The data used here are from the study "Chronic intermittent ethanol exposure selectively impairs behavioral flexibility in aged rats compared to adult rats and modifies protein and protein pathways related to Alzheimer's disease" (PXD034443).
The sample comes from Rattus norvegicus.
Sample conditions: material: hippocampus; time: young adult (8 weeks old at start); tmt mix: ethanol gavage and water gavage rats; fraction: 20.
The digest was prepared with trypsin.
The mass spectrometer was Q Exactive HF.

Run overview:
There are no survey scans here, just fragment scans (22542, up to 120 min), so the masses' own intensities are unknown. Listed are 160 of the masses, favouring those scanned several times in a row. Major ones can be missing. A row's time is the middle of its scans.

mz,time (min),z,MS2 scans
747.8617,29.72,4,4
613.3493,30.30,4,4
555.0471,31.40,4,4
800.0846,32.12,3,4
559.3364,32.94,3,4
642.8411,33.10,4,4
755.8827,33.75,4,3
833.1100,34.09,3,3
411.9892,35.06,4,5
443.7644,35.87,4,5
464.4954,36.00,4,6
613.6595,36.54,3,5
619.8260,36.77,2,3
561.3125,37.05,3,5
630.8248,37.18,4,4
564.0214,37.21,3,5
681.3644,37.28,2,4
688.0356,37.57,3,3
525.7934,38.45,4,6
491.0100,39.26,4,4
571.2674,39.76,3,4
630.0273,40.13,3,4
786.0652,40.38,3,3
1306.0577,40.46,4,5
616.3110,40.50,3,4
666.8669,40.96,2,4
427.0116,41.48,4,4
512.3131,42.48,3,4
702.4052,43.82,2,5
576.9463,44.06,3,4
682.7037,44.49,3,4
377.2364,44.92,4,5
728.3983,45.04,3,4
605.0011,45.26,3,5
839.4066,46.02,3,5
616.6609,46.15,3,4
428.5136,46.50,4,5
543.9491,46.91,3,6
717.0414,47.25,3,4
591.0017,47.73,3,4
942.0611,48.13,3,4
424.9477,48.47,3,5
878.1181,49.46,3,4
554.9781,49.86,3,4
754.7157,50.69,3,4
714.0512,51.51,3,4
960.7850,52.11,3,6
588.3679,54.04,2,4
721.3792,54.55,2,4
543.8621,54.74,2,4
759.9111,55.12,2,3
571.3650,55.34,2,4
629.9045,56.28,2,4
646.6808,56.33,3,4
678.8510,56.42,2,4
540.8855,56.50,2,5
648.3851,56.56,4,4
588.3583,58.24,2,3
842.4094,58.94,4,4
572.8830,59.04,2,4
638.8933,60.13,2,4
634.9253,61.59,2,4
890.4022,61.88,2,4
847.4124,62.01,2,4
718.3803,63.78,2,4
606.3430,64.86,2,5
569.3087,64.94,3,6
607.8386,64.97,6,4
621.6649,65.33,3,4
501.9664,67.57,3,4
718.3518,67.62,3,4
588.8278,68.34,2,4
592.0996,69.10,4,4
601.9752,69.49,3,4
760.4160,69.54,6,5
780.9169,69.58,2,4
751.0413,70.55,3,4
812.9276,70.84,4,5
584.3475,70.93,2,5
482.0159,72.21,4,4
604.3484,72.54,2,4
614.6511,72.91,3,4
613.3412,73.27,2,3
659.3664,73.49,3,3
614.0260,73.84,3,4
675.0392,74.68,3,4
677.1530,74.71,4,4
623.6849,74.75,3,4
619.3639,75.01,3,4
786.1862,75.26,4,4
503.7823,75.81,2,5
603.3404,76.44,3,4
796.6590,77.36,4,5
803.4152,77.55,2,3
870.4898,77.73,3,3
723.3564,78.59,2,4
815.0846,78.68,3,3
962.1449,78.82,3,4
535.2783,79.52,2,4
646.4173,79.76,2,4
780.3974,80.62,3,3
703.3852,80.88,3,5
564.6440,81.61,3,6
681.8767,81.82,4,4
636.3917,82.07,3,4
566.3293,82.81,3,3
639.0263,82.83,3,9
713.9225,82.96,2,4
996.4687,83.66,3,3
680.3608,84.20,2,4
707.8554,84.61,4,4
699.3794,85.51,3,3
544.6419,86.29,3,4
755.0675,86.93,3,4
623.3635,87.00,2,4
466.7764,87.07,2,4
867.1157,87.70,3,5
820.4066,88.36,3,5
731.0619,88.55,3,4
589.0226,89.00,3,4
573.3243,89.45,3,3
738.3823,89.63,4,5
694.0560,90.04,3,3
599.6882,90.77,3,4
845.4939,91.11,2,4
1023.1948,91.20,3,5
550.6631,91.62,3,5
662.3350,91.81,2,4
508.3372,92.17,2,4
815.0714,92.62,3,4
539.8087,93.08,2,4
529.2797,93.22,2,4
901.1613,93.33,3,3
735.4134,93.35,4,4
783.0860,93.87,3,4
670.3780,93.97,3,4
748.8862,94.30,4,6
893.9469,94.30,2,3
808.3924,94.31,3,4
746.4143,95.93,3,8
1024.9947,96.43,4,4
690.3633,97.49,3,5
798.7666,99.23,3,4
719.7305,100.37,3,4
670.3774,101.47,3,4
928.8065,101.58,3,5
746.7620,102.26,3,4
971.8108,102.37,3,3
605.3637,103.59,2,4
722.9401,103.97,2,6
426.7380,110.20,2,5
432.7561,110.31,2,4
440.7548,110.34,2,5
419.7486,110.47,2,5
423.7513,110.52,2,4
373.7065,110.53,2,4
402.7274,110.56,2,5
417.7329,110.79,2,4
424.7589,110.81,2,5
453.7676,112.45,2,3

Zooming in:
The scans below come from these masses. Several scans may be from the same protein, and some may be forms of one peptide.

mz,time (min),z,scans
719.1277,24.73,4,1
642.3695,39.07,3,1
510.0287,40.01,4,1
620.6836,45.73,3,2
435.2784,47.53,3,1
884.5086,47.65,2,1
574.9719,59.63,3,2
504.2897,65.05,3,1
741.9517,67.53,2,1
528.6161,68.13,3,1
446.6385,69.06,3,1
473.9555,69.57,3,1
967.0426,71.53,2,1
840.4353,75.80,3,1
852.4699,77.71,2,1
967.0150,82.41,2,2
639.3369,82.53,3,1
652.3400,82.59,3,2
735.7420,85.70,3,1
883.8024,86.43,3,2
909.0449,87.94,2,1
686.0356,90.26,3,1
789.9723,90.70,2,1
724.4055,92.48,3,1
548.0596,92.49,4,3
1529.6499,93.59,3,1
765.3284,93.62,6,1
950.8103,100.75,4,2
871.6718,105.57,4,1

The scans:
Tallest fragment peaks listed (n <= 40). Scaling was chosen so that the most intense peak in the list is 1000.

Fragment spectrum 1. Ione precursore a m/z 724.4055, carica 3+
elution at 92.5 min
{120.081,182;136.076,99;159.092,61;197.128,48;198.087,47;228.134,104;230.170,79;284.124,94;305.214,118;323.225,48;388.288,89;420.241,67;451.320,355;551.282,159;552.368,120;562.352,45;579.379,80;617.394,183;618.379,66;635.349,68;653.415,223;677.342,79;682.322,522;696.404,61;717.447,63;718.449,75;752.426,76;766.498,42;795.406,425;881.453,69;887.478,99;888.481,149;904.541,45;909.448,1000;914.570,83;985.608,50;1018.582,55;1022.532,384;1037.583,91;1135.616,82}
First choice: (tmtpro)-DMMLNIINSS(-h2o)ITTK(tmtpro)
Est. probability: 45%
Other candidates: (tmtpro)-DMMLNIINS(-h2o)SITTK(tmtpro) (confidence 45%)
Protein: T-complex protein 1 subunit gamma (Cct3, Q6P502)
Assignments for the leading candidate: 228.134 (int LN) | 305.214 (intact tag) | 420.241 (b1) | 451.320 (y1) | 551.282 (b2) | 552.368 (y2) | 653.415 (y3) | 682.322 (b3) | 766.498 (y4) | 795.406 (b4) | 881.453 (a5) | 904.541 (y6-H2O) | 909.448 (b5) | 1018.582 (y7-H2O) | 1022.532 (b6) | 1135.616 (b7)

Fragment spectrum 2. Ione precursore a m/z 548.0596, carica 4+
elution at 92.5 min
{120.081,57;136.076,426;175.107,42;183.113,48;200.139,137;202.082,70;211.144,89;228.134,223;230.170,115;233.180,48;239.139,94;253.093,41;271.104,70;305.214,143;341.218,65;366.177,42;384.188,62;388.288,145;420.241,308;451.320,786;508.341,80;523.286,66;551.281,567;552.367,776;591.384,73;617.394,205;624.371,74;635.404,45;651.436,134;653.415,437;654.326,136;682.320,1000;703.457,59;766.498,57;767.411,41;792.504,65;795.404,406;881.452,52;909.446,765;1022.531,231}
First choice: (tmtpro)-DMMLNIINSSITTK(tmtpro)
Est. probability: 99%
Protein: T-complex protein 1 subunit gamma (Cct3, Q6P502)
Assignments: 200.139 (int LN-CO) | 202.082 (int NS) | 228.134 (int LN) | 305.214 (intact tag) | 341.218 (int LNI) | 420.241 (b1) | 451.320 (y1) | 523.286 (a2) | 551.281 (b2) | 552.367 (y2) | 635.404 (y3-H2O) | 653.415 (y3) | 654.326 (a3) | 682.320 (b3) | 766.498 (y4) | 767.411 (a4) | 795.404 (b4) | 881.452 (a5) | 909.446 (b5) | 1022.531 (b6)

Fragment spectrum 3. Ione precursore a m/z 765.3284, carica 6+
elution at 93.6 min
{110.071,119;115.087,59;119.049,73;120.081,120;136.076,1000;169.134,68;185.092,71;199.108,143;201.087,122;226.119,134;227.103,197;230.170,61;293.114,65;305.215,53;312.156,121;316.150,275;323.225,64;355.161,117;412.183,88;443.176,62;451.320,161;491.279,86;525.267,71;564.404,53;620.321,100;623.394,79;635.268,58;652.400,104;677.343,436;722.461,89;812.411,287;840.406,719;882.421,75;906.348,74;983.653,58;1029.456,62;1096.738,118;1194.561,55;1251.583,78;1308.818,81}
First choice: (tmtpro)-GEEGYPQEGILEDM(ox)PVDPSSEAYEMPSEEGYQDYEPEA
Est. probability: 30%
Other candidates: (tmtpro)-GEEGYPQEGILEDMPVDPSSEAYEM(ox)PSEEGYQDYEPEA (confidence 25%); none of these (confidence 45%)
Protein: Alpha-synuclein (Snca, P37377), if the peptide is right
Assignments for the leading candidate: 136.076 (immonium Y) | 185.092 (int PS) | 199.108 (int EP-CO) | 201.087 (y2-H2O) | 226.119 (int PQ) | 227.103 (int EP) | 293.114 (int YE) | 305.215 (intact tag) | 312.156 (int PVD) | 316.150 (y3) | 355.161 (int PQE) | 412.183 (int PQEG) | 443.176 (int PSEE) | 491.279 (b2) | 525.267 (int PQEGI) | 620.321 (b3) | 635.268 (int PSSEAY) | 677.343 (b4) | 812.411 (a5) | 840.406 (b5) | 1194.561 (b8) | 1251.583 (b9)

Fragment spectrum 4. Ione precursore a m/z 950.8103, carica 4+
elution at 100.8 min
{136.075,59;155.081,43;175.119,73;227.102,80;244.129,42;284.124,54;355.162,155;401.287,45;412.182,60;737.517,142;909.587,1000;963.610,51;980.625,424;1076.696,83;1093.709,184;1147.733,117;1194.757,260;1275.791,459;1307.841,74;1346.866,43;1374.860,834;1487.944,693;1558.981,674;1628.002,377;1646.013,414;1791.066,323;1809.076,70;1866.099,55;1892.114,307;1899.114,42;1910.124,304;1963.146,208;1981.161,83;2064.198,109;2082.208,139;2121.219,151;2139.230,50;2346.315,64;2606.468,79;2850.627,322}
First choice: (tmtpro)-K(tmtpro)PEIAQVIASYTATGPEQLTLAPGQLILIR
Est. probability: 99%
Protein: Intersectin-1 (Itsn1, Q9WVE9)
Assignments: 136.075 (immonium Y) | 155.081 (int GP) | 175.119 (y1) | 227.102 (int PE) | 284.124 (int GPE) | 355.162 (int PEQ) | 401.287 (y3) | 412.182 (int GPEQ) | 737.517 (b1) | 909.587 (y8) | 963.610 (b3) | 980.625 (y9) | 1076.696 (b4) | 1093.709 (y10) | 1147.733 (b5) | 1194.757 (y11) | 1275.791 (b6) | 1307.841 (y12) | 1346.866 (a7) | 1374.860 (b7) | 1487.944 (b8) | 1558.981 (b9) | 1628.002 (b10-H2O) | 1646.013 (b10) | 1791.066 (b11-H2O) | 1809.076 (b11) | 1892.114 (b12-H2O) | 1910.124 (b12) | 1963.146 (b13-H2O) | 1981.161 (b13) | 2064.198 (b14-H2O) | 2082.208 (b14) | 2121.219 (b15-H2O) | 2139.230 (b15) | 2606.468 (b19)

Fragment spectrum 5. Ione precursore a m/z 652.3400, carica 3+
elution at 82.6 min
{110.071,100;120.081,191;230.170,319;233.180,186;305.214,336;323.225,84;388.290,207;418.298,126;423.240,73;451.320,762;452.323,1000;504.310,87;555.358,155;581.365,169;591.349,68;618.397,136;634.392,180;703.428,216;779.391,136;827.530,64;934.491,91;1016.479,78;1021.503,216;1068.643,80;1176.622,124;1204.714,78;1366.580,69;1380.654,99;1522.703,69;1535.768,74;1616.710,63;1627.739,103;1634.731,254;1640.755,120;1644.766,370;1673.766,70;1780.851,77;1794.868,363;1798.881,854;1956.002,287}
First choice: (tmtpro)-DMIDLEANFEK(tmtpro) with a sodium ion in place of a proton (+21.982 Da); the site is not settled
Est. probability: 40%
Other candidates: none of these (confidence 60%)
Protein: V-type proton ATPase 116 kDa subunit a 1 (Atp6v0a1, P25286), if the peptide is right
Assignments: 120.081 (immonium F) | 305.214 (intact tag) | 451.320 (y1) | 779.391 (b4) | 934.491 (y5) | 1176.622 (y7) | 1535.768 (y10)

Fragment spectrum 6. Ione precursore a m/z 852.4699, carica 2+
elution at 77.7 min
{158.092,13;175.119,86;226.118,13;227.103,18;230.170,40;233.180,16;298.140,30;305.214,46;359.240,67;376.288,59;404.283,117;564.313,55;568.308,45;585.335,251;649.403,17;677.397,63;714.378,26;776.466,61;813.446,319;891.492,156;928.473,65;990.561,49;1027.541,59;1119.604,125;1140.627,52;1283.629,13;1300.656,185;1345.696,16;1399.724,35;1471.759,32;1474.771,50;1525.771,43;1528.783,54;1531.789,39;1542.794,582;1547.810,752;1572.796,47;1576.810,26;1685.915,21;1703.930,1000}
First choice: (tmtpro)-VC(cam)LVDVEPEALR
Est. probability: 99%
Protein: MAGUK p55 subfamily member 3 (Mpp3, O88954)
Assignments: 158.092 (y1-NH3) | 175.119 (y1) | 227.103 (int EP) | 298.140 (int PEA) | 305.214 (intact tag) | 359.240 (y3) | 376.288 (a1) | 404.283 (b1) | 564.313 (b2) | 568.308 (y5-NH3) | 585.335 (y5) | 649.403 (a3) | 677.397 (b3) | 714.378 (y6) | 776.466 (b4) | 813.446 (y7) | 891.492 (b5) | 928.473 (y8) | 990.561 (b6) | 1027.541 (y9) | 1119.604 (b7) | 1140.627 (y10) | 1283.629 (y11-NH3) | 1300.656 (y11) | 1345.696 (b9) | 1703.930 (prec)

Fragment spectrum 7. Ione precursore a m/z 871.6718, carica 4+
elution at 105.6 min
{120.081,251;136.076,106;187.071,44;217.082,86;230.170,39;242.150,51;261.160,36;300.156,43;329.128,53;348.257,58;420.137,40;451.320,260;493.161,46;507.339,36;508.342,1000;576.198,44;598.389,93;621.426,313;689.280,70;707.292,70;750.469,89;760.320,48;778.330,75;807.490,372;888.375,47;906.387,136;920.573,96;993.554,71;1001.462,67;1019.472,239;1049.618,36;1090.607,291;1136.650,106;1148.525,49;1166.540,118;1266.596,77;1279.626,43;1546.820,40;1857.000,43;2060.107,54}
First choice: SEEM(ox)TLAQLFLQSEAAYC(cam)C(cam)VSELGELGK(tmtpro)
Est. probability: 99%
Protein: a variant or close relative of V-type proton ATPase 116 kDa subunit a 1 (Atp6v0a1, P25286)
Assignments: 120.081 (immonium F) | 136.076 (immonium Y) | 187.071 (int GE) | 217.082 (b2) | 242.150 (int QL) | 261.160 (int LF) | 300.156 (int ELG) | 420.137 (int C(cam)C(cam)V) | 451.320 (y1) | 493.161 (b4) | 508.342 (y2) | 576.198 (b5-H2O) | 621.426 (y3) | 689.280 (b6-H2O) | 707.292 (b6) | 750.469 (y4) | 760.320 (b7-H2O) | 778.330 (b7) | 807.490 (y5) | 888.375 (b8-H2O) | 906.387 (b8) | 920.573 (y6) | 1001.462 (b9-H2O) | 1019.472 (b9) | 1049.618 (y7) | 1136.650 (y8) | 1148.525 (b10-H2O) | 1166.540 (b10) | 1279.626 (b11)

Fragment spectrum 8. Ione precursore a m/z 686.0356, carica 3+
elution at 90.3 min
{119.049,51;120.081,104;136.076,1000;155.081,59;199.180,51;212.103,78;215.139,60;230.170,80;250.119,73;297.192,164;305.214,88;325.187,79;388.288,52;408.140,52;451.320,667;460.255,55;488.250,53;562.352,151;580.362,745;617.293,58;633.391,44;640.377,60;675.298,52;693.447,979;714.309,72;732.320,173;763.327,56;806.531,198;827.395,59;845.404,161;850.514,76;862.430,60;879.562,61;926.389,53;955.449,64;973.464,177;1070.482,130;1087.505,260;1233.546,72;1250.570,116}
First choice: GPGIYEDLQNYILEK(tmtpro)
Est. probability: 99%
Protein: Thioredoxin-related transmembrane protein 4 (Tmx4, G3V912)
Assignments: 136.076 (immonium Y) | 155.081 (b2) | 212.103 (b3) | 297.192 (a4) | 305.214 (intact tag) | 325.187 (b4) | 408.140 (int YED) | 451.320 (y1) | 460.255 (a5) | 488.250 (b5) | 562.352 (y2-H2O) | 580.362 (y2) | 617.293 (b6) | 675.298 (int PGIYED) | 693.447 (y3) | 714.309 (b7-H2O) | 732.320 (b7) | 806.531 (y4) | 827.395 (b8-H2O) | 845.404 (b8) | 955.449 (b9-H2O) | 973.464 (b9) | 1070.482 (b10-NH3) | 1087.505 (b10) | 1233.546 (b11-NH3) | 1250.570 (b11)

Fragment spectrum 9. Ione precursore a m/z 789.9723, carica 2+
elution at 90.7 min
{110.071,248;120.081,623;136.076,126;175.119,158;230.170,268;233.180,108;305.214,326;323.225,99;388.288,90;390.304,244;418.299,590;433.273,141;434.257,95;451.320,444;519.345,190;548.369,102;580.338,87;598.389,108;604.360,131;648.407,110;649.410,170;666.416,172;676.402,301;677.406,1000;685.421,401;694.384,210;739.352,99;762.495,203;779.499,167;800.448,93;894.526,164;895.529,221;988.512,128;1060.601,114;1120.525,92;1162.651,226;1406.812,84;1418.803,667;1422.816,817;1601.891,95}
First choice: (tmtpro)-LTFLN(deam)SFK(tmtpro)
Est. probability: 99%
Protein: V-type proton ATPase 116 kDa subunit a 1 (Atp6v0a1, P25286)
Assignments: 120.081 (immonium F) | 305.214 (intact tag) | 390.304 (a1) | 418.299 (b1) | 451.320 (y1) | 519.345 (b2) | 598.389 (y2) | 648.407 (b3-H2O) | 666.416 (b3) | 685.421 (y3) | 779.499 (b4) | 800.448 (y4) | 894.526 (b5) | 895.529 (y5-H2O) | 1060.601 (y6)

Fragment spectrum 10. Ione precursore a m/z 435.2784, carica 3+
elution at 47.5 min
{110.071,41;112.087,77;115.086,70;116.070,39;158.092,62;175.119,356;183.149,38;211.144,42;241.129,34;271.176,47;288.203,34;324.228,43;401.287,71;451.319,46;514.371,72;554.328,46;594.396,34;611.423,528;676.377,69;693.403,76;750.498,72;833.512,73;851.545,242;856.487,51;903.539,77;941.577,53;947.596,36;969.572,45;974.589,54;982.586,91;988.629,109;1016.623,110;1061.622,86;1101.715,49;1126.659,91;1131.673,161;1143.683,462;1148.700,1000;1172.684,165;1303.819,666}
First choice: (tmtpro)-MTRPLLLR
Est. probability: 99%
Protein: Copine-7 (Cpne7, H1UBN0)
Assignments: 112.087 (immonium R-NH3) | 158.092 (y1-NH3) | 175.119 (y1) | 271.176 (y2-NH3) | 288.203 (y2) | 324.228 (int PLL) | 401.287 (y3) | 514.371 (y4) | 594.396 (y5-NH3) | 611.423 (y5) | 676.377 (b3-NH3) | 693.403 (b3) | 750.498 (y6-NH3) | 851.545 (y7-NH3) | 903.539 (b5) | 988.629 (a6) | 1016.623 (b6) | 1303.819 (prec)

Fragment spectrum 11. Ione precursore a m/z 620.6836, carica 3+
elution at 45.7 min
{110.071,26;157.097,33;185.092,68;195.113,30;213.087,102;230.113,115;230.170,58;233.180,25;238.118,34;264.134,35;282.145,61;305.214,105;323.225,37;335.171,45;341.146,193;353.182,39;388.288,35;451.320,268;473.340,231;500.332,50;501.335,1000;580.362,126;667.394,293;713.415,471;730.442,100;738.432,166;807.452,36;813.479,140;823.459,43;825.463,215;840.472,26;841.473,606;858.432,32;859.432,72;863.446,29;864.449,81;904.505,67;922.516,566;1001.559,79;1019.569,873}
First choice: (tmtpro)-PVPDQPPSASEK(tmtpro)
Est. probability: 99%
Protein: Catenin delta 2 (Ctnnd2, F1M787)
Assignments: 157.097 (int PS-CO) | 185.092 (int PS) | 195.113 (int PP) | 213.087 (int PD) | 264.134 (int PPS-H2O) | 282.145 (int PPS) | 305.214 (intact tag) | 341.146 (int PDQ) | 353.182 (int PPSA) | 451.320 (y1) | 473.340 (a2) | 501.335 (b2) | 580.362 (y2) | 667.394 (y3) | 713.415 (b4) | 738.432 (y4) | 807.452 (y5-H2O) | 813.479 (a5) | 823.459 (b5-H2O) | 825.463 (y5) | 841.473 (b5) | 904.505 (y6-H2O) | 922.516 (y6) | 1001.559 (y7-H2O) | 1019.569 (y7)

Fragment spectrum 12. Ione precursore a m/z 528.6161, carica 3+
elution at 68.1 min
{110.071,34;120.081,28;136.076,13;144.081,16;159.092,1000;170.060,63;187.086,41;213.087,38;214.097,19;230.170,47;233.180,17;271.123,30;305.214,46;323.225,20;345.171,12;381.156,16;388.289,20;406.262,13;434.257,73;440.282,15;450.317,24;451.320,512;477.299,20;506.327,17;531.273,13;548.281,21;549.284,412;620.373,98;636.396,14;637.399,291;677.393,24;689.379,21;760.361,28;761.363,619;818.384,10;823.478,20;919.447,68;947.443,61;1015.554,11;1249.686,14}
First choice: (tmtpro)-EDPDWWK(tmtpro)
Est. probability: 99%
Protein: Intersectin-1 (Itsn1, Q9WVE9)
Assignments: 159.092 (immonium W) | 213.087 (int DP) | 305.214 (intact tag) | 406.262 (a1) | 434.257 (b1) | 451.320 (y1) | 531.273 (b2-H2O) | 549.284 (b2) | 620.373 (y2-NH3) | 637.399 (y2) | 761.363 (b4) | 823.478 (y3) | 919.447 (a5) | 947.443 (b5)

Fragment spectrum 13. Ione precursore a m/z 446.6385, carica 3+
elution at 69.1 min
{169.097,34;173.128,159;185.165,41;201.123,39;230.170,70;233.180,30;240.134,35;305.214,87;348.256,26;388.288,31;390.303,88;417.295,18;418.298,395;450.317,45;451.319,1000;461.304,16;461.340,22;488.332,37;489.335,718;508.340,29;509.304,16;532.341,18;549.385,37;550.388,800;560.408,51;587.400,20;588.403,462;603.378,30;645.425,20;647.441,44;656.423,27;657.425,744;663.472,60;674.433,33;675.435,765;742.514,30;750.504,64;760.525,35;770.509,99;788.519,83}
First choice: (tmtpro)-IAVSLVK(tmtpro)
Est. probability: 65%
Other candidates: (tmtpro)-IAVSIVK(tmtpro) (confidence 30%); (tmtpro)-LAVSLVK(tmtpro) (confidence 5%)
Protein: RUN and FYVE domain containing 2 (Rufy2, A0A8I5ZTG8) (or a close relative)
Assignments for the leading candidate: 173.128 (int SL-CO) | 201.123 (int SL) | 305.214 (intact tag) | 390.303 (a1) | 418.298 (b1) | 451.319 (y1) | 461.340 (a2) | 489.335 (b2) | 550.388 (y2) | 560.408 (a3) | 588.403 (b3) | 647.441 (a4) | 657.425 (b4-H2O) | 663.472 (y3) | 675.435 (b4) | 750.504 (y4) | 760.525 (a5) | 770.509 (b5-H2O) | 788.519 (b5)

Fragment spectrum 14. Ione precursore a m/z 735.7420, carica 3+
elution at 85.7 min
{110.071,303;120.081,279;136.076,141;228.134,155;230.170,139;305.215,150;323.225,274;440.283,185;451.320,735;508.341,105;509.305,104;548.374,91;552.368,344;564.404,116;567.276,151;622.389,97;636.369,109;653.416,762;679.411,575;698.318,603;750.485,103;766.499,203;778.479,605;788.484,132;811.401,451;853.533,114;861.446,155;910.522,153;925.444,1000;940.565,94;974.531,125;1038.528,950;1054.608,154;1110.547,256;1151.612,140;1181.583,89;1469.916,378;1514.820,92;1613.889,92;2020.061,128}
Against scan 2, the neutral mass is about 15.99 Da heavier. Shared peaks include that scan's y1, y2, y3 and y4. Moved by the same mass: that scan's b2 to 567.276, b3 to 698.318, b4 to 811.401, b5 to 925.444, b6 to 1038.528.
First choice: (tmtpro)-DM(ox)MLNIINSSITTK(tmtpro)
Est. probability: 98%
Protein: T-complex protein 1 subunit gamma (Cct3, Q6P502)
Assignments: 228.134 (int LN) | 305.215 (intact tag) | 451.320 (y1) | 552.368 (y2) | 567.276 (b2) | 653.416 (y3) | 698.318 (b3) | 766.499 (y4) | 811.401 (b4) | 853.533 (y5) | 861.446 (b5-CH4SO) | 925.444 (b5) | 940.565 (y6) | 974.531 (b6-CH4SO) | 1038.528 (b6) | 1054.608 (y7) | 1151.612 (b7)

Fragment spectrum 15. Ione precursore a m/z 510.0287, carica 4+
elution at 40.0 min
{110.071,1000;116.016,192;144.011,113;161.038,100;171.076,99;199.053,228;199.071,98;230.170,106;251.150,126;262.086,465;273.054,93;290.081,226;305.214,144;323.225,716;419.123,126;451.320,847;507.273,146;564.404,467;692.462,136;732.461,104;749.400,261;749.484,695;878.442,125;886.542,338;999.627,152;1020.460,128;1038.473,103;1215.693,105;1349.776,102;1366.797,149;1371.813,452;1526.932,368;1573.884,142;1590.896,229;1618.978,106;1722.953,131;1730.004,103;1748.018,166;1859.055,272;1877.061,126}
First choice: (tmtpro)-C(cam)EELSDLHGQLK(tmtpro)
Est. probability: 99%
Protein: Ribosome-binding protein 1 (Rrbp1, F1M853)
Assignments: 110.071 (immonium H) | 251.150 (int LH) | 305.214 (intact tag) | 451.320 (y1) | 564.404 (y2) | 692.462 (y3) | 732.461 (y4-NH3) | 749.484 (y4) | 886.542 (y5) | 999.627 (y6) | 1020.460 (b6-H2O) | 1038.473 (b6)

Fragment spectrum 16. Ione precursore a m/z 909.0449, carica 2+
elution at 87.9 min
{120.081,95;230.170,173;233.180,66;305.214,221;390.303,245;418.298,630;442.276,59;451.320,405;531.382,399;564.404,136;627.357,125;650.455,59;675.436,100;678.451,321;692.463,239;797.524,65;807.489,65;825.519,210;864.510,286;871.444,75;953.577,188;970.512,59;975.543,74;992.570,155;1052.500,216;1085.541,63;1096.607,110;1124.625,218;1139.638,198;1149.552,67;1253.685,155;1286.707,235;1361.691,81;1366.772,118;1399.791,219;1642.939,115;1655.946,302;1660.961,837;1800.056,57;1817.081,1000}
First choice: (tmtpro)-IIFFQGDQLK(tmtpro)
Est. probability: 99%
Protein: V-type proton ATPase 116 kDa subunit a 1 (Atp6v0a1, P25286)
Assignments: 120.081 (immonium F) | 305.214 (intact tag) | 390.303 (a1) | 418.298 (b1) | 451.320 (y1) | 531.382 (b2) | 564.404 (y2) | 650.455 (a3) | 675.436 (y3-NH3) | 678.451 (b3) | 692.463 (y3) | 797.524 (a4) | 807.489 (y4) | 825.519 (b4) | 864.510 (y5) | 953.577 (b5) | 975.543 (y6-NH3) | 992.570 (y6) | 1139.638 (y7) | 1253.685 (b8) | 1286.707 (y8) | 1366.772 (b9) | 1399.791 (y9) | 1817.081 (prec)

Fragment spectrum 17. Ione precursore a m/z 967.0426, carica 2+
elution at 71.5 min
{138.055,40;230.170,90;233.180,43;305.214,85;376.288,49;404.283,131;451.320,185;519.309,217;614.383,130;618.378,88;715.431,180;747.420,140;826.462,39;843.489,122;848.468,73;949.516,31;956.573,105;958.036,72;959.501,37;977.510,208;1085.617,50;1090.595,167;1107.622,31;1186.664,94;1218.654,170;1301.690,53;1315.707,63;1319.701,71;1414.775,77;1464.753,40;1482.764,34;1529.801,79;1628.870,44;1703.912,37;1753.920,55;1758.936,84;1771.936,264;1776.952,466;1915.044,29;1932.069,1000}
First choice: (tmtpro)-VDVETELQTYK(tmtpro)
Est. probability: 99%
Protein: RUN and FYVE domain containing 2 (Rufy2, A0A8I5ZTG8)
Assignments: 305.214 (intact tag) | 376.288 (a1) | 404.283 (b1) | 451.320 (y1) | 519.309 (b2) | 614.383 (y2) | 618.378 (b3) | 715.431 (y3) | 747.420 (b4) | 826.462 (y4-NH3) | 843.489 (y4) | 848.468 (b5) | 949.516 (a6) | 956.573 (y5) | 958.036 (prec-H2O++) | 959.501 (b6-H2O) | 977.510 (b6) | 1085.617 (y6) | 1090.595 (b7) | 1186.664 (y7) | 1218.654 (b8) | 1301.690 (b9-H2O) | 1315.707 (y8) | 1319.701 (b9) | 1414.775 (y9) | 1464.753 (b10-H2O) | 1482.764 (b10) | 1529.801 (y10)

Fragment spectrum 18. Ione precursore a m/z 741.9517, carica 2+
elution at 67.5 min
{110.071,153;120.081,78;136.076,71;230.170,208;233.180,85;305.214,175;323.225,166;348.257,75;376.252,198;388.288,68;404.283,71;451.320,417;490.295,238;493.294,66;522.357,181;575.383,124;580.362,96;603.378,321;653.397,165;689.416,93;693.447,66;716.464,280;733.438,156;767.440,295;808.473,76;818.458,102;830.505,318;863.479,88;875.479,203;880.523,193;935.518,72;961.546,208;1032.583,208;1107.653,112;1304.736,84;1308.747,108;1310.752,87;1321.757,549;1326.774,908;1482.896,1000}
First choice: (tmtpro)-ANLLNMAK(tmtpro)
Est. probability: 99%
Protein: RUN and FYVE domain containing 2 (Rufy2, A0A8I5ZTG8)
Assignments: 305.214 (intact tag) | 348.257 (a1) | 376.252 (b1) | 451.320 (y1) | 490.295 (b2) | 522.357 (y2) | 575.383 (a3) | 603.378 (b3) | 653.397 (y3) | 716.464 (b4) | 733.438 (prec-NH3++) | 767.440 (y4) | 830.505 (b5) | 880.523 (y5) | 961.546 (b6) | 1032.583 (b7) | 1107.653 (y7) | 1482.896 (prec)
Likely also present: (tmtpro)-TSPVEGLSGNPADLEK(tmtpro) (3+), giving 493.294 (b2) | 580.362 (y2) | 689.416 (b4) | 693.447 (y3) | 808.473 (y4) | 818.458 (b5) | 875.479 (b6)

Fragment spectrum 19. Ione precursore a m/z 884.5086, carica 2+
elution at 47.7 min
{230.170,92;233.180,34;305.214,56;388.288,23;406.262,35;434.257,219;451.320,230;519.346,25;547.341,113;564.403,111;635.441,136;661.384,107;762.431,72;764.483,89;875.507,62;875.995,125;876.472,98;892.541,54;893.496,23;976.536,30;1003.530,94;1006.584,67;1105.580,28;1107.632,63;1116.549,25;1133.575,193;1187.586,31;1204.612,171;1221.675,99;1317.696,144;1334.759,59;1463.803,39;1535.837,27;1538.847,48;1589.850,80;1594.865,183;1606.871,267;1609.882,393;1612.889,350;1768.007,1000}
First choice: (tmtpro)-EINTNQEALK(tmtpro)
Est. probability: 99%
Protein: V-type proton ATPase 116 kDa subunit a 1 (Atp6v0a1, P25286)
Assignments: 305.214 (intact tag) | 406.262 (a1) | 434.257 (b1) | 451.320 (y1) | 519.346 (a2) | 547.341 (b2) | 564.403 (y2) | 635.441 (y3) | 661.384 (b3) | 762.431 (b4) | 764.483 (y4) | 875.507 (prec-H2O++) | 875.995 (prec-NH3++) | 876.472 (b5) | 892.541 (y5) | 1006.584 (y6) | 1105.580 (a7) | 1107.632 (y7) | 1116.549 (b7-NH3) | 1133.575 (b7) | 1187.586 (b8-NH3) | 1204.612 (b8) | 1221.675 (y8) | 1317.696 (b9) | 1334.759 (y9) | 1768.007 (prec)

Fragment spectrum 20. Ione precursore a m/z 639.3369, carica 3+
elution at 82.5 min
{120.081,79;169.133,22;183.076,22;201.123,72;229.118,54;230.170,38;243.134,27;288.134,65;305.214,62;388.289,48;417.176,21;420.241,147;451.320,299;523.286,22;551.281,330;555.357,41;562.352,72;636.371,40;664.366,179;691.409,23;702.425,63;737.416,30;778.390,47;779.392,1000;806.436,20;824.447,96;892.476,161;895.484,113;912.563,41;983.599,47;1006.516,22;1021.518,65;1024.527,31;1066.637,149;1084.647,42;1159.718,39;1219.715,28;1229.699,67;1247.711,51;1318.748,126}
First choice: (tmtpro)-DMIDLEAN(-nh3)FEK(tmtpro)
Est. probability: 75%
Other candidates: none of these (confidence 25%)
Protein: V-type proton ATPase 116 kDa subunit a 1 (Atp6v0a1, P25286), if the peptide is right
Assignments: 120.081 (immonium F) | 201.123 (int ID-CO) | 229.118 (int ID) | 243.134 (int LE) | 305.214 (intact tag) | 420.241 (b1) | 451.320 (y1) | 523.286 (a2) | 551.281 (b2) | 562.352 (y2-H2O) | 636.371 (a3) | 664.366 (b3) | 779.392 (b4) | 806.436 (y4-H2O) | 824.447 (y4) | 892.476 (b5) | 895.484 (y5) | 1006.516 (y6-H2O) | 1021.518 (b6) | 1024.527 (y6)

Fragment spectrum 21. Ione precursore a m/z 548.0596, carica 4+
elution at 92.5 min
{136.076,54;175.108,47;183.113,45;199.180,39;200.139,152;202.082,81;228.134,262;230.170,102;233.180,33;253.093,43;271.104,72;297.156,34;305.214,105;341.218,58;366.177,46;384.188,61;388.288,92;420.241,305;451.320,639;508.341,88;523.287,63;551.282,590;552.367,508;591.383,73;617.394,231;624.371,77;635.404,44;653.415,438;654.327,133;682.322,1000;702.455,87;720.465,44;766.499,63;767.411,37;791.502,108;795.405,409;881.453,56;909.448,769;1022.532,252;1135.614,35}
The same precursor as scan 2 and at about the same time. Shared peaks include that scan's b3, b4, b5, b6, y1, y2, y3 and y4.
First choice: (tmtpro)-DMMLNIINSSITTK(tmtpro)
Est. probability: 99%
Protein: T-complex protein 1 subunit gamma (Cct3, Q6P502)
Assignments: 200.139 (int LN-CO) | 202.082 (int NS) | 228.134 (int LN) | 305.214 (intact tag) | 341.218 (int LNI) | 420.241 (b1) | 451.320 (y1) | 523.287 (a2) | 551.282 (b2) | 552.367 (y2) | 635.404 (y3-H2O) | 653.415 (y3) | 654.327 (a3) | 682.322 (b3) | 766.499 (y4) | 767.411 (a4) | 795.405 (b4) | 881.453 (a5) | 909.448 (b5) | 1022.532 (b6) | 1135.614 (b7)

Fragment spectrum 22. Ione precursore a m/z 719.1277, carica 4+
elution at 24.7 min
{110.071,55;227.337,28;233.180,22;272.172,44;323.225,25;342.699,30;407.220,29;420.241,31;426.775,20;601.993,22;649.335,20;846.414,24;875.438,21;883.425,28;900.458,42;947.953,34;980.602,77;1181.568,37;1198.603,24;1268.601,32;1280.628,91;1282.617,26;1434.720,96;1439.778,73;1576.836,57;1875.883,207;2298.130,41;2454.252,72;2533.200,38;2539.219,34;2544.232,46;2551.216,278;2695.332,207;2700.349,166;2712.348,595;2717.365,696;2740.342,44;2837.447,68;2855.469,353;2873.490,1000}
First choice: (tmtpro)-DK(tmtpro)QW(ox)QEHVQQEEQQRPR
Est. probability: 90%
Protein: Intersectin-1 (Itsn1, Q9WVE9)
Assignments: 110.071 (immonium H) | 272.172 (y2) | 342.699 (y5++) | 407.220 (y6++) | 420.241 (b1) | 426.775 (b2++) | 601.993 (b9+++) | 649.335 (y10++) | 846.414 (y13++) | 900.458 (b16+++) | 980.602 (b3) | 1181.568 (y9-NH3) | 1198.603 (y9) | 1280.628 (y10-NH3) | 1434.720 (y11) | 1439.778 (b6) | 1576.836 (b7) | 1875.883 (y14-H2O) | 2454.252 (y16) | 2873.490 (prec)

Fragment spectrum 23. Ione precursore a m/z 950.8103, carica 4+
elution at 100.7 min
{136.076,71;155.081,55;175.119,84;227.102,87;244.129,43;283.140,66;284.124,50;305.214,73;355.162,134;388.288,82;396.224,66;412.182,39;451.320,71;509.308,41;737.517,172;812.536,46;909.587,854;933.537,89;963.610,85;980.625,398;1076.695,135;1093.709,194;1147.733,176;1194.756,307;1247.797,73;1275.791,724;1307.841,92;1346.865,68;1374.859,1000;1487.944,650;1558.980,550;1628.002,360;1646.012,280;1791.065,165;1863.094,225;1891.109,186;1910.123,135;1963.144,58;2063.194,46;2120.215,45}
The same precursor as scan 4 and at about the same time. Recurring here: scan 4's b10, b12, y1, y8, y9, y10, y11 and y12.
First choice: (tmtpro)-K(tmtpro)PEIAQVIASYTATGPEQLTLAPGQLILIR
Est. probability: 99%
Protein: Intersectin-1 (Itsn1, Q9WVE9)
Assignments: 136.076 (immonium Y) | 155.081 (int GP) | 175.119 (y1) | 227.102 (int PE) | 283.140 (int PGQ) | 284.124 (int GPE) | 305.214 (intact tag) | 355.162 (int PEQ) | 396.224 (int PGQL) | 412.182 (int GPEQ) | 509.308 (int PGQLI) | 737.517 (b1) | 812.536 (y7) | 909.587 (y8) | 963.610 (b3) | 980.625 (y9) | 1076.695 (b4) | 1093.709 (y10) | 1147.733 (b5) | 1194.756 (y11) | 1247.797 (a6) | 1275.791 (b6) | 1307.841 (y12) | 1346.865 (a7) | 1374.859 (b7) | 1487.944 (b8) | 1558.980 (b9) | 1628.002 (b10-H2O) | 1646.012 (b10) | 1791.065 (b11-H2O) | 1891.109 (y18) | 1910.123 (b12) | 1963.144 (b13-H2O)

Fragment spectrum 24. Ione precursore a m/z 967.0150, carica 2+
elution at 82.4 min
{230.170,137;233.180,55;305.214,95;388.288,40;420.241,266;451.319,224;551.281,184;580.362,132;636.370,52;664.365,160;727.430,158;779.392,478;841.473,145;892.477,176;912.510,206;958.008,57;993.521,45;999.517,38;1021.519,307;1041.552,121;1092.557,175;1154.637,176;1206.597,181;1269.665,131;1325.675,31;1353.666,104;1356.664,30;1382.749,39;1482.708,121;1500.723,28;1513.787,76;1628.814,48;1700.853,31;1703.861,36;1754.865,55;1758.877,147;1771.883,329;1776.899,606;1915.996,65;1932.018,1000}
First choice: (tmtpro)-DMIDLEANFEK(tmtpro)
Est. probability: 99%
Protein: V-type proton ATPase 116 kDa subunit a 1 (Atp6v0a1, P25286)
Assignments: 305.214 (intact tag) | 420.241 (b1) | 451.319 (y1) | 551.281 (b2) | 580.362 (y2) | 636.370 (a3) | 664.365 (b3) | 727.430 (y3) | 779.392 (b4) | 841.473 (y4) | 892.477 (b5) | 912.510 (y5) | 958.008 (prec-H2O++) | 993.521 (a6) | 1021.519 (b6) | 1041.552 (y6) | 1092.557 (b7) | 1154.637 (y7) | 1206.597 (b8) | 1269.665 (y8) | 1325.675 (a9) | 1353.666 (b9) | 1382.749 (y9) | 1482.708 (b10) | 1513.787 (y10)

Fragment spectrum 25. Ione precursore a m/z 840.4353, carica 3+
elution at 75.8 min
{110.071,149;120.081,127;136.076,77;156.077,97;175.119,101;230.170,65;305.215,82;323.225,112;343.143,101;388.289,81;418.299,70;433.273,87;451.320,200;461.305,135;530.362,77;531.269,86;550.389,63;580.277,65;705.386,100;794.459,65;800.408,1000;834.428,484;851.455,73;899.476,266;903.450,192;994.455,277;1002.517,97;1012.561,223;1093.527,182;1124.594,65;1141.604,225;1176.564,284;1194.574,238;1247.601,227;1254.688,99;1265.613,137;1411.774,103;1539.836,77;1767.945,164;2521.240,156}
First choice: (tmtpro)-QTGNEC(cam)VTAIEIVPATPAGMR
Est. probability: 99%
Protein: Muscarinic acetylcholine receptor M4 (Chrm4, P08485)
Assignments: 175.119 (y1) | 305.215 (intact tag) | 433.273 (b1) | 531.269 (y5) | 705.386 (b4) | 800.408 (y8) | 834.428 (b5) | 899.476 (y9) | 994.455 (b6) | 1012.561 (y10) | 1093.527 (b7) | 1141.604 (y11) | 1176.564 (b8-H2O) | 1194.574 (b8) | 1247.601 (b9-H2O) | 1254.688 (y12) | 1265.613 (b9)

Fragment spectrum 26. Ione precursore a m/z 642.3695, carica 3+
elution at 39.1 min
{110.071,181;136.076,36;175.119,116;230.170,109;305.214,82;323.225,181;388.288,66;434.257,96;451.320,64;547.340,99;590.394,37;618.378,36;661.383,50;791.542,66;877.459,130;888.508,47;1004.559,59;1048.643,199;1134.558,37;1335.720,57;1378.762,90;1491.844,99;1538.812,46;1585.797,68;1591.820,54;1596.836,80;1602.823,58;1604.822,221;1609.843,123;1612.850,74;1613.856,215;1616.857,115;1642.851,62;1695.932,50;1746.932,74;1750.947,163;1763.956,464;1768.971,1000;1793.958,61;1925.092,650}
Against scan 19, the neutral mass is about 157.08 Da heavier. Recurring here: that scan's b1, b2 and b3. Moved by the same mass: that scan's y8 to 1378.762 (y9 here), y9 to 1491.844 (y10 here).
First choice: (tmtpro)-EINTN(deam)QEALK(tmtpro)R
Est. probability: 98%
Protein: V-type proton ATPase 116 kDa subunit a 1 (Atp6v0a1, P25286)
Assignments: 175.119 (y1) | 305.214 (intact tag) | 434.257 (b1) | 547.340 (b2) | 590.394 (y2-NH3) | 661.383 (b3) | 791.542 (y4) | 877.459 (b5) | 1048.643 (y6) | 1134.558 (b7) | 1378.762 (y9) | 1491.844 (y10) | 1925.092 (prec)

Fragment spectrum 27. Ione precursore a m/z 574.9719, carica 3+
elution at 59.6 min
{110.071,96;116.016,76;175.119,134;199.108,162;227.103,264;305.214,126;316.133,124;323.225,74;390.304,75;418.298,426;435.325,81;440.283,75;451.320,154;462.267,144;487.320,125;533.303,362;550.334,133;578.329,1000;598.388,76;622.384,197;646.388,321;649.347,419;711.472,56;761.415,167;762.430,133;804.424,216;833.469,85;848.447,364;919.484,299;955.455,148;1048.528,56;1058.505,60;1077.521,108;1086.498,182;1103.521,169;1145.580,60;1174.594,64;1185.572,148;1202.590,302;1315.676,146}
First choice: (tmtpro)-LC(cam)PEASDIATSVR
Est. probability: 99%
Protein: a variant or close relative of RUN and FYVE domain containing 2 (Rufy2, A0A8I5ZTG8)
Assignments: 175.119 (y1) | 199.108 (int PE-CO) | 227.103 (int PE) | 305.214 (intact tag) | 390.304 (a1) | 418.298 (b1) | 462.267 (y4) | 533.303 (y5) | 550.334 (a2) | 578.329 (b2) | 646.388 (y6) | 761.415 (y7) | 804.424 (b4) | 848.447 (y8) | 919.484 (y9) | 1048.528 (y10) | 1077.521 (b7) | 1145.580 (y11)

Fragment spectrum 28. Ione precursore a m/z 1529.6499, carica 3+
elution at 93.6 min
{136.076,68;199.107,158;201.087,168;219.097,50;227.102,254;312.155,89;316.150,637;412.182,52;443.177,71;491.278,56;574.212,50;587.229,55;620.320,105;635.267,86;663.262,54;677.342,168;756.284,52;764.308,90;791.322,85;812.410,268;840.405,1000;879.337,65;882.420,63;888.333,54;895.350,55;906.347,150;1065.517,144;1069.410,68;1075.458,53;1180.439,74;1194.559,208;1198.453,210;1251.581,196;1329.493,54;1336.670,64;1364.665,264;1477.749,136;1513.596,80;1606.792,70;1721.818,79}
First choice: (tmtpro)-GEEGYPQEGILEDM(ox)PVDPSSEAYEMPSEEGYQDYEPEA
Est. probability: 55%
Other candidates: (tmtpro)-GEEGYPQEGILEDMPVDPSSEAYEM(ox)PSEEGYQDYEPEA (confidence 35%)
Protein: Alpha-synuclein (Snca, P37377)
Assignments for the leading candidate: 136.076 (immonium Y) | 199.107 (int EP-CO) | 201.087 (y2-H2O) | 219.097 (y2) | 227.102 (int EP) | 312.155 (int PVD) | 316.150 (y3) | 412.182 (int PQEG) | 443.177 (int PSEE) | 491.278 (b2) | 620.320 (b3) | 635.267 (int PSSEAY) | 663.262 (int PSEEGY) | 677.342 (b4) | 812.410 (a5) | 840.405 (b5) | 1065.517 (b7) | 1194.559 (b8) | 1251.581 (b9) | 1336.670 (a10) | 1364.665 (b10) | 1477.749 (b11) | 1513.596 (y13) | 1606.792 (b12) | 1721.818 (b13)

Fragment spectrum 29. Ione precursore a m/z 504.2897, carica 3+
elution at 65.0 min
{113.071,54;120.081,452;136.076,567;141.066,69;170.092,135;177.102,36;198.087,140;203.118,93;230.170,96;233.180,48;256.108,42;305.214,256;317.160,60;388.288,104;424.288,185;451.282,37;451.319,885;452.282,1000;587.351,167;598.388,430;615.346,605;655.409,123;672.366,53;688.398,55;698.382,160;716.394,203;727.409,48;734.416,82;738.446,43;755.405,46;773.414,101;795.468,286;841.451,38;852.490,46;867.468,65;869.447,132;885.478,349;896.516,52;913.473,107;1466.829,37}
First choice: (tmtpro)-FYTGT(-h2o)GFK(tmtpro)
Est. probability: 90%
Protein: V-type proton ATPase 116 kDa subunit a 1 (Atp6v0a1, P25286)
Assignments: 113.071 (int GT(-h2o)-CO) | 120.081 (immonium F) | 136.076 (immonium Y) | 141.066 (int GT(-h2o)) | 198.087 (int GT(-h2o)G) | 305.214 (intact tag) | 424.288 (a1) | 451.319 (y1) | 452.282 (b1) | 587.351 (a2) | 598.388 (y2) | 615.346 (b2) | 655.409 (y3) | 688.398 (a3) | 698.382 (b3-H2O) | 716.394 (b3) | 738.446 (y4) | 755.405 (b4-H2O) | 773.414 (b4) | 795.468 (y5) | 885.478 (a6) | 896.516 (y6) | 913.473 (b6)

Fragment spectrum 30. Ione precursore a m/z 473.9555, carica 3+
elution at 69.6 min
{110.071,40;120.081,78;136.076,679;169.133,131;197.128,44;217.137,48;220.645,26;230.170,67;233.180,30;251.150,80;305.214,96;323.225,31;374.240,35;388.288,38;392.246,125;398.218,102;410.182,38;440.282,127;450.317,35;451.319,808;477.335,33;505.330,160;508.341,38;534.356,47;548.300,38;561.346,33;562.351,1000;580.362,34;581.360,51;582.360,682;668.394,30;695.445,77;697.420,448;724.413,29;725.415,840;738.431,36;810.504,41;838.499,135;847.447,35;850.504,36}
First choice: (tmtpro)-SLGYLMK(tmtpro)
Est. probability: 99%
Protein: MAGUK p55 subfamily member 3 (Mpp3, O88954)
Assignments: 136.076 (immonium Y) | 305.214 (intact tag) | 392.246 (b1) | 451.319 (y1) | 477.335 (a2) | 505.330 (b2) | 534.356 (a3) | 562.351 (b3) | 582.360 (y2) | 695.445 (y3) | 697.420 (a4) | 725.415 (b4) | 810.504 (a5) | 838.499 (b5)

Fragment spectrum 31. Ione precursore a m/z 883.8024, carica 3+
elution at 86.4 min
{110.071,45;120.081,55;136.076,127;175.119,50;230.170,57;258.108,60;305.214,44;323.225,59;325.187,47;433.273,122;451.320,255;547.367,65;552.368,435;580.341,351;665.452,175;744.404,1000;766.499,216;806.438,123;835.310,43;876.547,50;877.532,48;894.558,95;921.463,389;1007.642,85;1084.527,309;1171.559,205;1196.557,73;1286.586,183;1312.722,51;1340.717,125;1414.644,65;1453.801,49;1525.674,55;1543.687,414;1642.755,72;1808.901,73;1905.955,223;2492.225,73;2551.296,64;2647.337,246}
First choice: (tmtpro)-QFPEDYSDQEVLQTLTK(tmtpro)
Est. probability: 99%
Protein: DENN domain containing 1A (Dennd1a, A0ABK0LPF5)
Assignments: 120.081 (immonium F) | 136.076 (immonium Y) | 258.108 (int QE) | 305.214 (intact tag) | 433.273 (b1) | 451.320 (y1) | 552.368 (y2) | 580.341 (b2) | 665.452 (y3) | 766.499 (y4) | 806.438 (b4) | 876.547 (y5-H2O) | 877.532 (y5-NH3) | 894.558 (y5) | 921.463 (b5) | 1007.642 (y6) | 1084.527 (b6) | 1171.559 (b7) | 1286.586 (b8) | 1414.644 (b9) | 1525.674 (b10-H2O) | 1543.687 (b10) | 1642.755 (b11)

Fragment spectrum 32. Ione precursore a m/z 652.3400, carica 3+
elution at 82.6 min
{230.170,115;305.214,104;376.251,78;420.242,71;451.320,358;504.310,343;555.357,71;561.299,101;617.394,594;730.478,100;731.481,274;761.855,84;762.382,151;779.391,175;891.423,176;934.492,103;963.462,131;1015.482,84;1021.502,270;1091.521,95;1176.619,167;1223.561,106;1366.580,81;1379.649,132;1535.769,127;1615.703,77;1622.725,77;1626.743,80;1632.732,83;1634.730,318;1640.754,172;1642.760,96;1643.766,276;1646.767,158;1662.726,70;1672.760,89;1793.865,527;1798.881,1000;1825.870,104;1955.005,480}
First choice: no confident match

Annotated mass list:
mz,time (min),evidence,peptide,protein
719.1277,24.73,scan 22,(tmtpro)-DK(tmtpro)QW(ox)QEHVQQEEQQRPR,Itsn1
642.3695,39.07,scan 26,(tmtpro)-EINTN(deam)QEALK(tmtpro)R,Atp6v0a1
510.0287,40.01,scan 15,(tmtpro)-C(cam)EELSDLHGQLK(tmtpro),Rrbp1
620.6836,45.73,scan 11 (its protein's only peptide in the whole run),(tmtpro)-PVPDQPPSASEK(tmtpro),Ctnnd2 (rests on one peptide)
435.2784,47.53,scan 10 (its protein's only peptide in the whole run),(tmtpro)-MTRPLLLR,Cpne7 (rests on one peptide)
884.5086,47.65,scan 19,(tmtpro)-EINTNQEALK(tmtpro),Atp6v0a1
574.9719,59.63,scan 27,(tmtpro)-LC(cam)PEASDIATSVR,a variant or close relative of Rufy2
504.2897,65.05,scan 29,(tmtpro)-FYTGT(-h2o)GFK(tmtpro),Atp6v0a1
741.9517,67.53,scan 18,(tmtpro)-ANLLNMAK(tmtpro),Rufy2
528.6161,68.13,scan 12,(tmtpro)-EDPDWWK(tmtpro),Itsn1
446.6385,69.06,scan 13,(tmtpro)-IAVSLVK(tmtpro) (I or L uncertain),Rufy2 (or a close relative)
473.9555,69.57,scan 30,(tmtpro)-SLGYLMK(tmtpro),Mpp3
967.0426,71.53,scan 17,(tmtpro)-VDVETELQTYK(tmtpro),Rufy2
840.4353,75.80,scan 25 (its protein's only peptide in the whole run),(tmtpro)-QTGNEC(cam)VTAIEIVPATPAGMR,Chrm4 (rests on one peptide)
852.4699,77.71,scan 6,(tmtpro)-VC(cam)LVDVEPEALR,Mpp3
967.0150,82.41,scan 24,(tmtpro)-DMIDLEANFEK(tmtpro),Atp6v0a1
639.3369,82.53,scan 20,(tmtpro)-DMIDLEAN(-nh3)FEK(tmtpro) (uncertain),"Atp6v0a1, if the peptide is right"
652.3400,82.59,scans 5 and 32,"(tmtpro)-DMIDLEANFEK(tmtpro) and a sodium ion in place of a proton (+21.982 Da), position not fixed by the fragments (only a guess)","Atp6v0a1, if the peptide is right"
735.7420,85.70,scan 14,(tmtpro)-DM(ox)MLNIINSSITTK(tmtpro),Cct3
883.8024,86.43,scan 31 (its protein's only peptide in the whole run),(tmtpro)-QFPEDYSDQEVLQTLTK(tmtpro),Dennd1a (rests on one peptide)
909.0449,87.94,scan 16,(tmtpro)-IIFFQGDQLK(tmtpro),Atp6v0a1
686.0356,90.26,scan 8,GPGIYEDLQNYILEK(tmtpro),Tmx4
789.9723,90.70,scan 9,(tmtpro)-LTFLN(deam)SFK(tmtpro),Atp6v0a1
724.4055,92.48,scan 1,(tmtpro)-DMMLNIINSS(-h2o)ITTK(tmtpro) (site uncertain),Cct3
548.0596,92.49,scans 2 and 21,(tmtpro)-DMMLNIINSSITTK(tmtpro),Cct3
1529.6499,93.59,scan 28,(tmtpro)-GEEGYPQEGILEDM(ox)PVDPSSEAYEMPSEEGYQDYEPEA (site uncertain),Snca
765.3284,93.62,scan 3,(tmtpro)-GEEGYPQEGILEDM(ox)PVDPSSEAYEMPSEEGYQDYEPEA (only a guess),"Snca, if the peptide is right"
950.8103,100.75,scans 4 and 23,(tmtpro)-K(tmtpro)PEIAQVIASYTATGPEQLTLAPGQLILIR,Itsn1
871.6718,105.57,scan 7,SEEM(ox)TLAQLFLQSEAAYC(cam)C(cam)VSELGELGK(tmtpro),a variant or close relative of Atp6v0a1

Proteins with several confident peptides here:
- Scans 4, 12, 22 and 23: 3 peptides of Intersectin-1 (Itsn1, Q9WVE9). These scans cover residues 656-672, 1067-1096 and 1180-1186 of its 1713 residues.
- Scans 6 and 30: 2 peptides of MAGUK p55 subfamily member 3 (Mpp3, O88954). These scans cover residues 42-48 and 478-489 of its 585 residues.
- Scans 7, 9, 16, 19, 24, 26 and 29: 7 peptides of V-type proton ATPase 116 kDa subunit a 1 (Atp6v0a1, P25286) or of its close relatives. Scans 5 and 20 may belong here too.
- Scans 13, 17, 18 and 27: 4 peptides of RUN and FYVE domain containing 2 (Rufy2, A0A8I5ZTG8) or of its close relatives.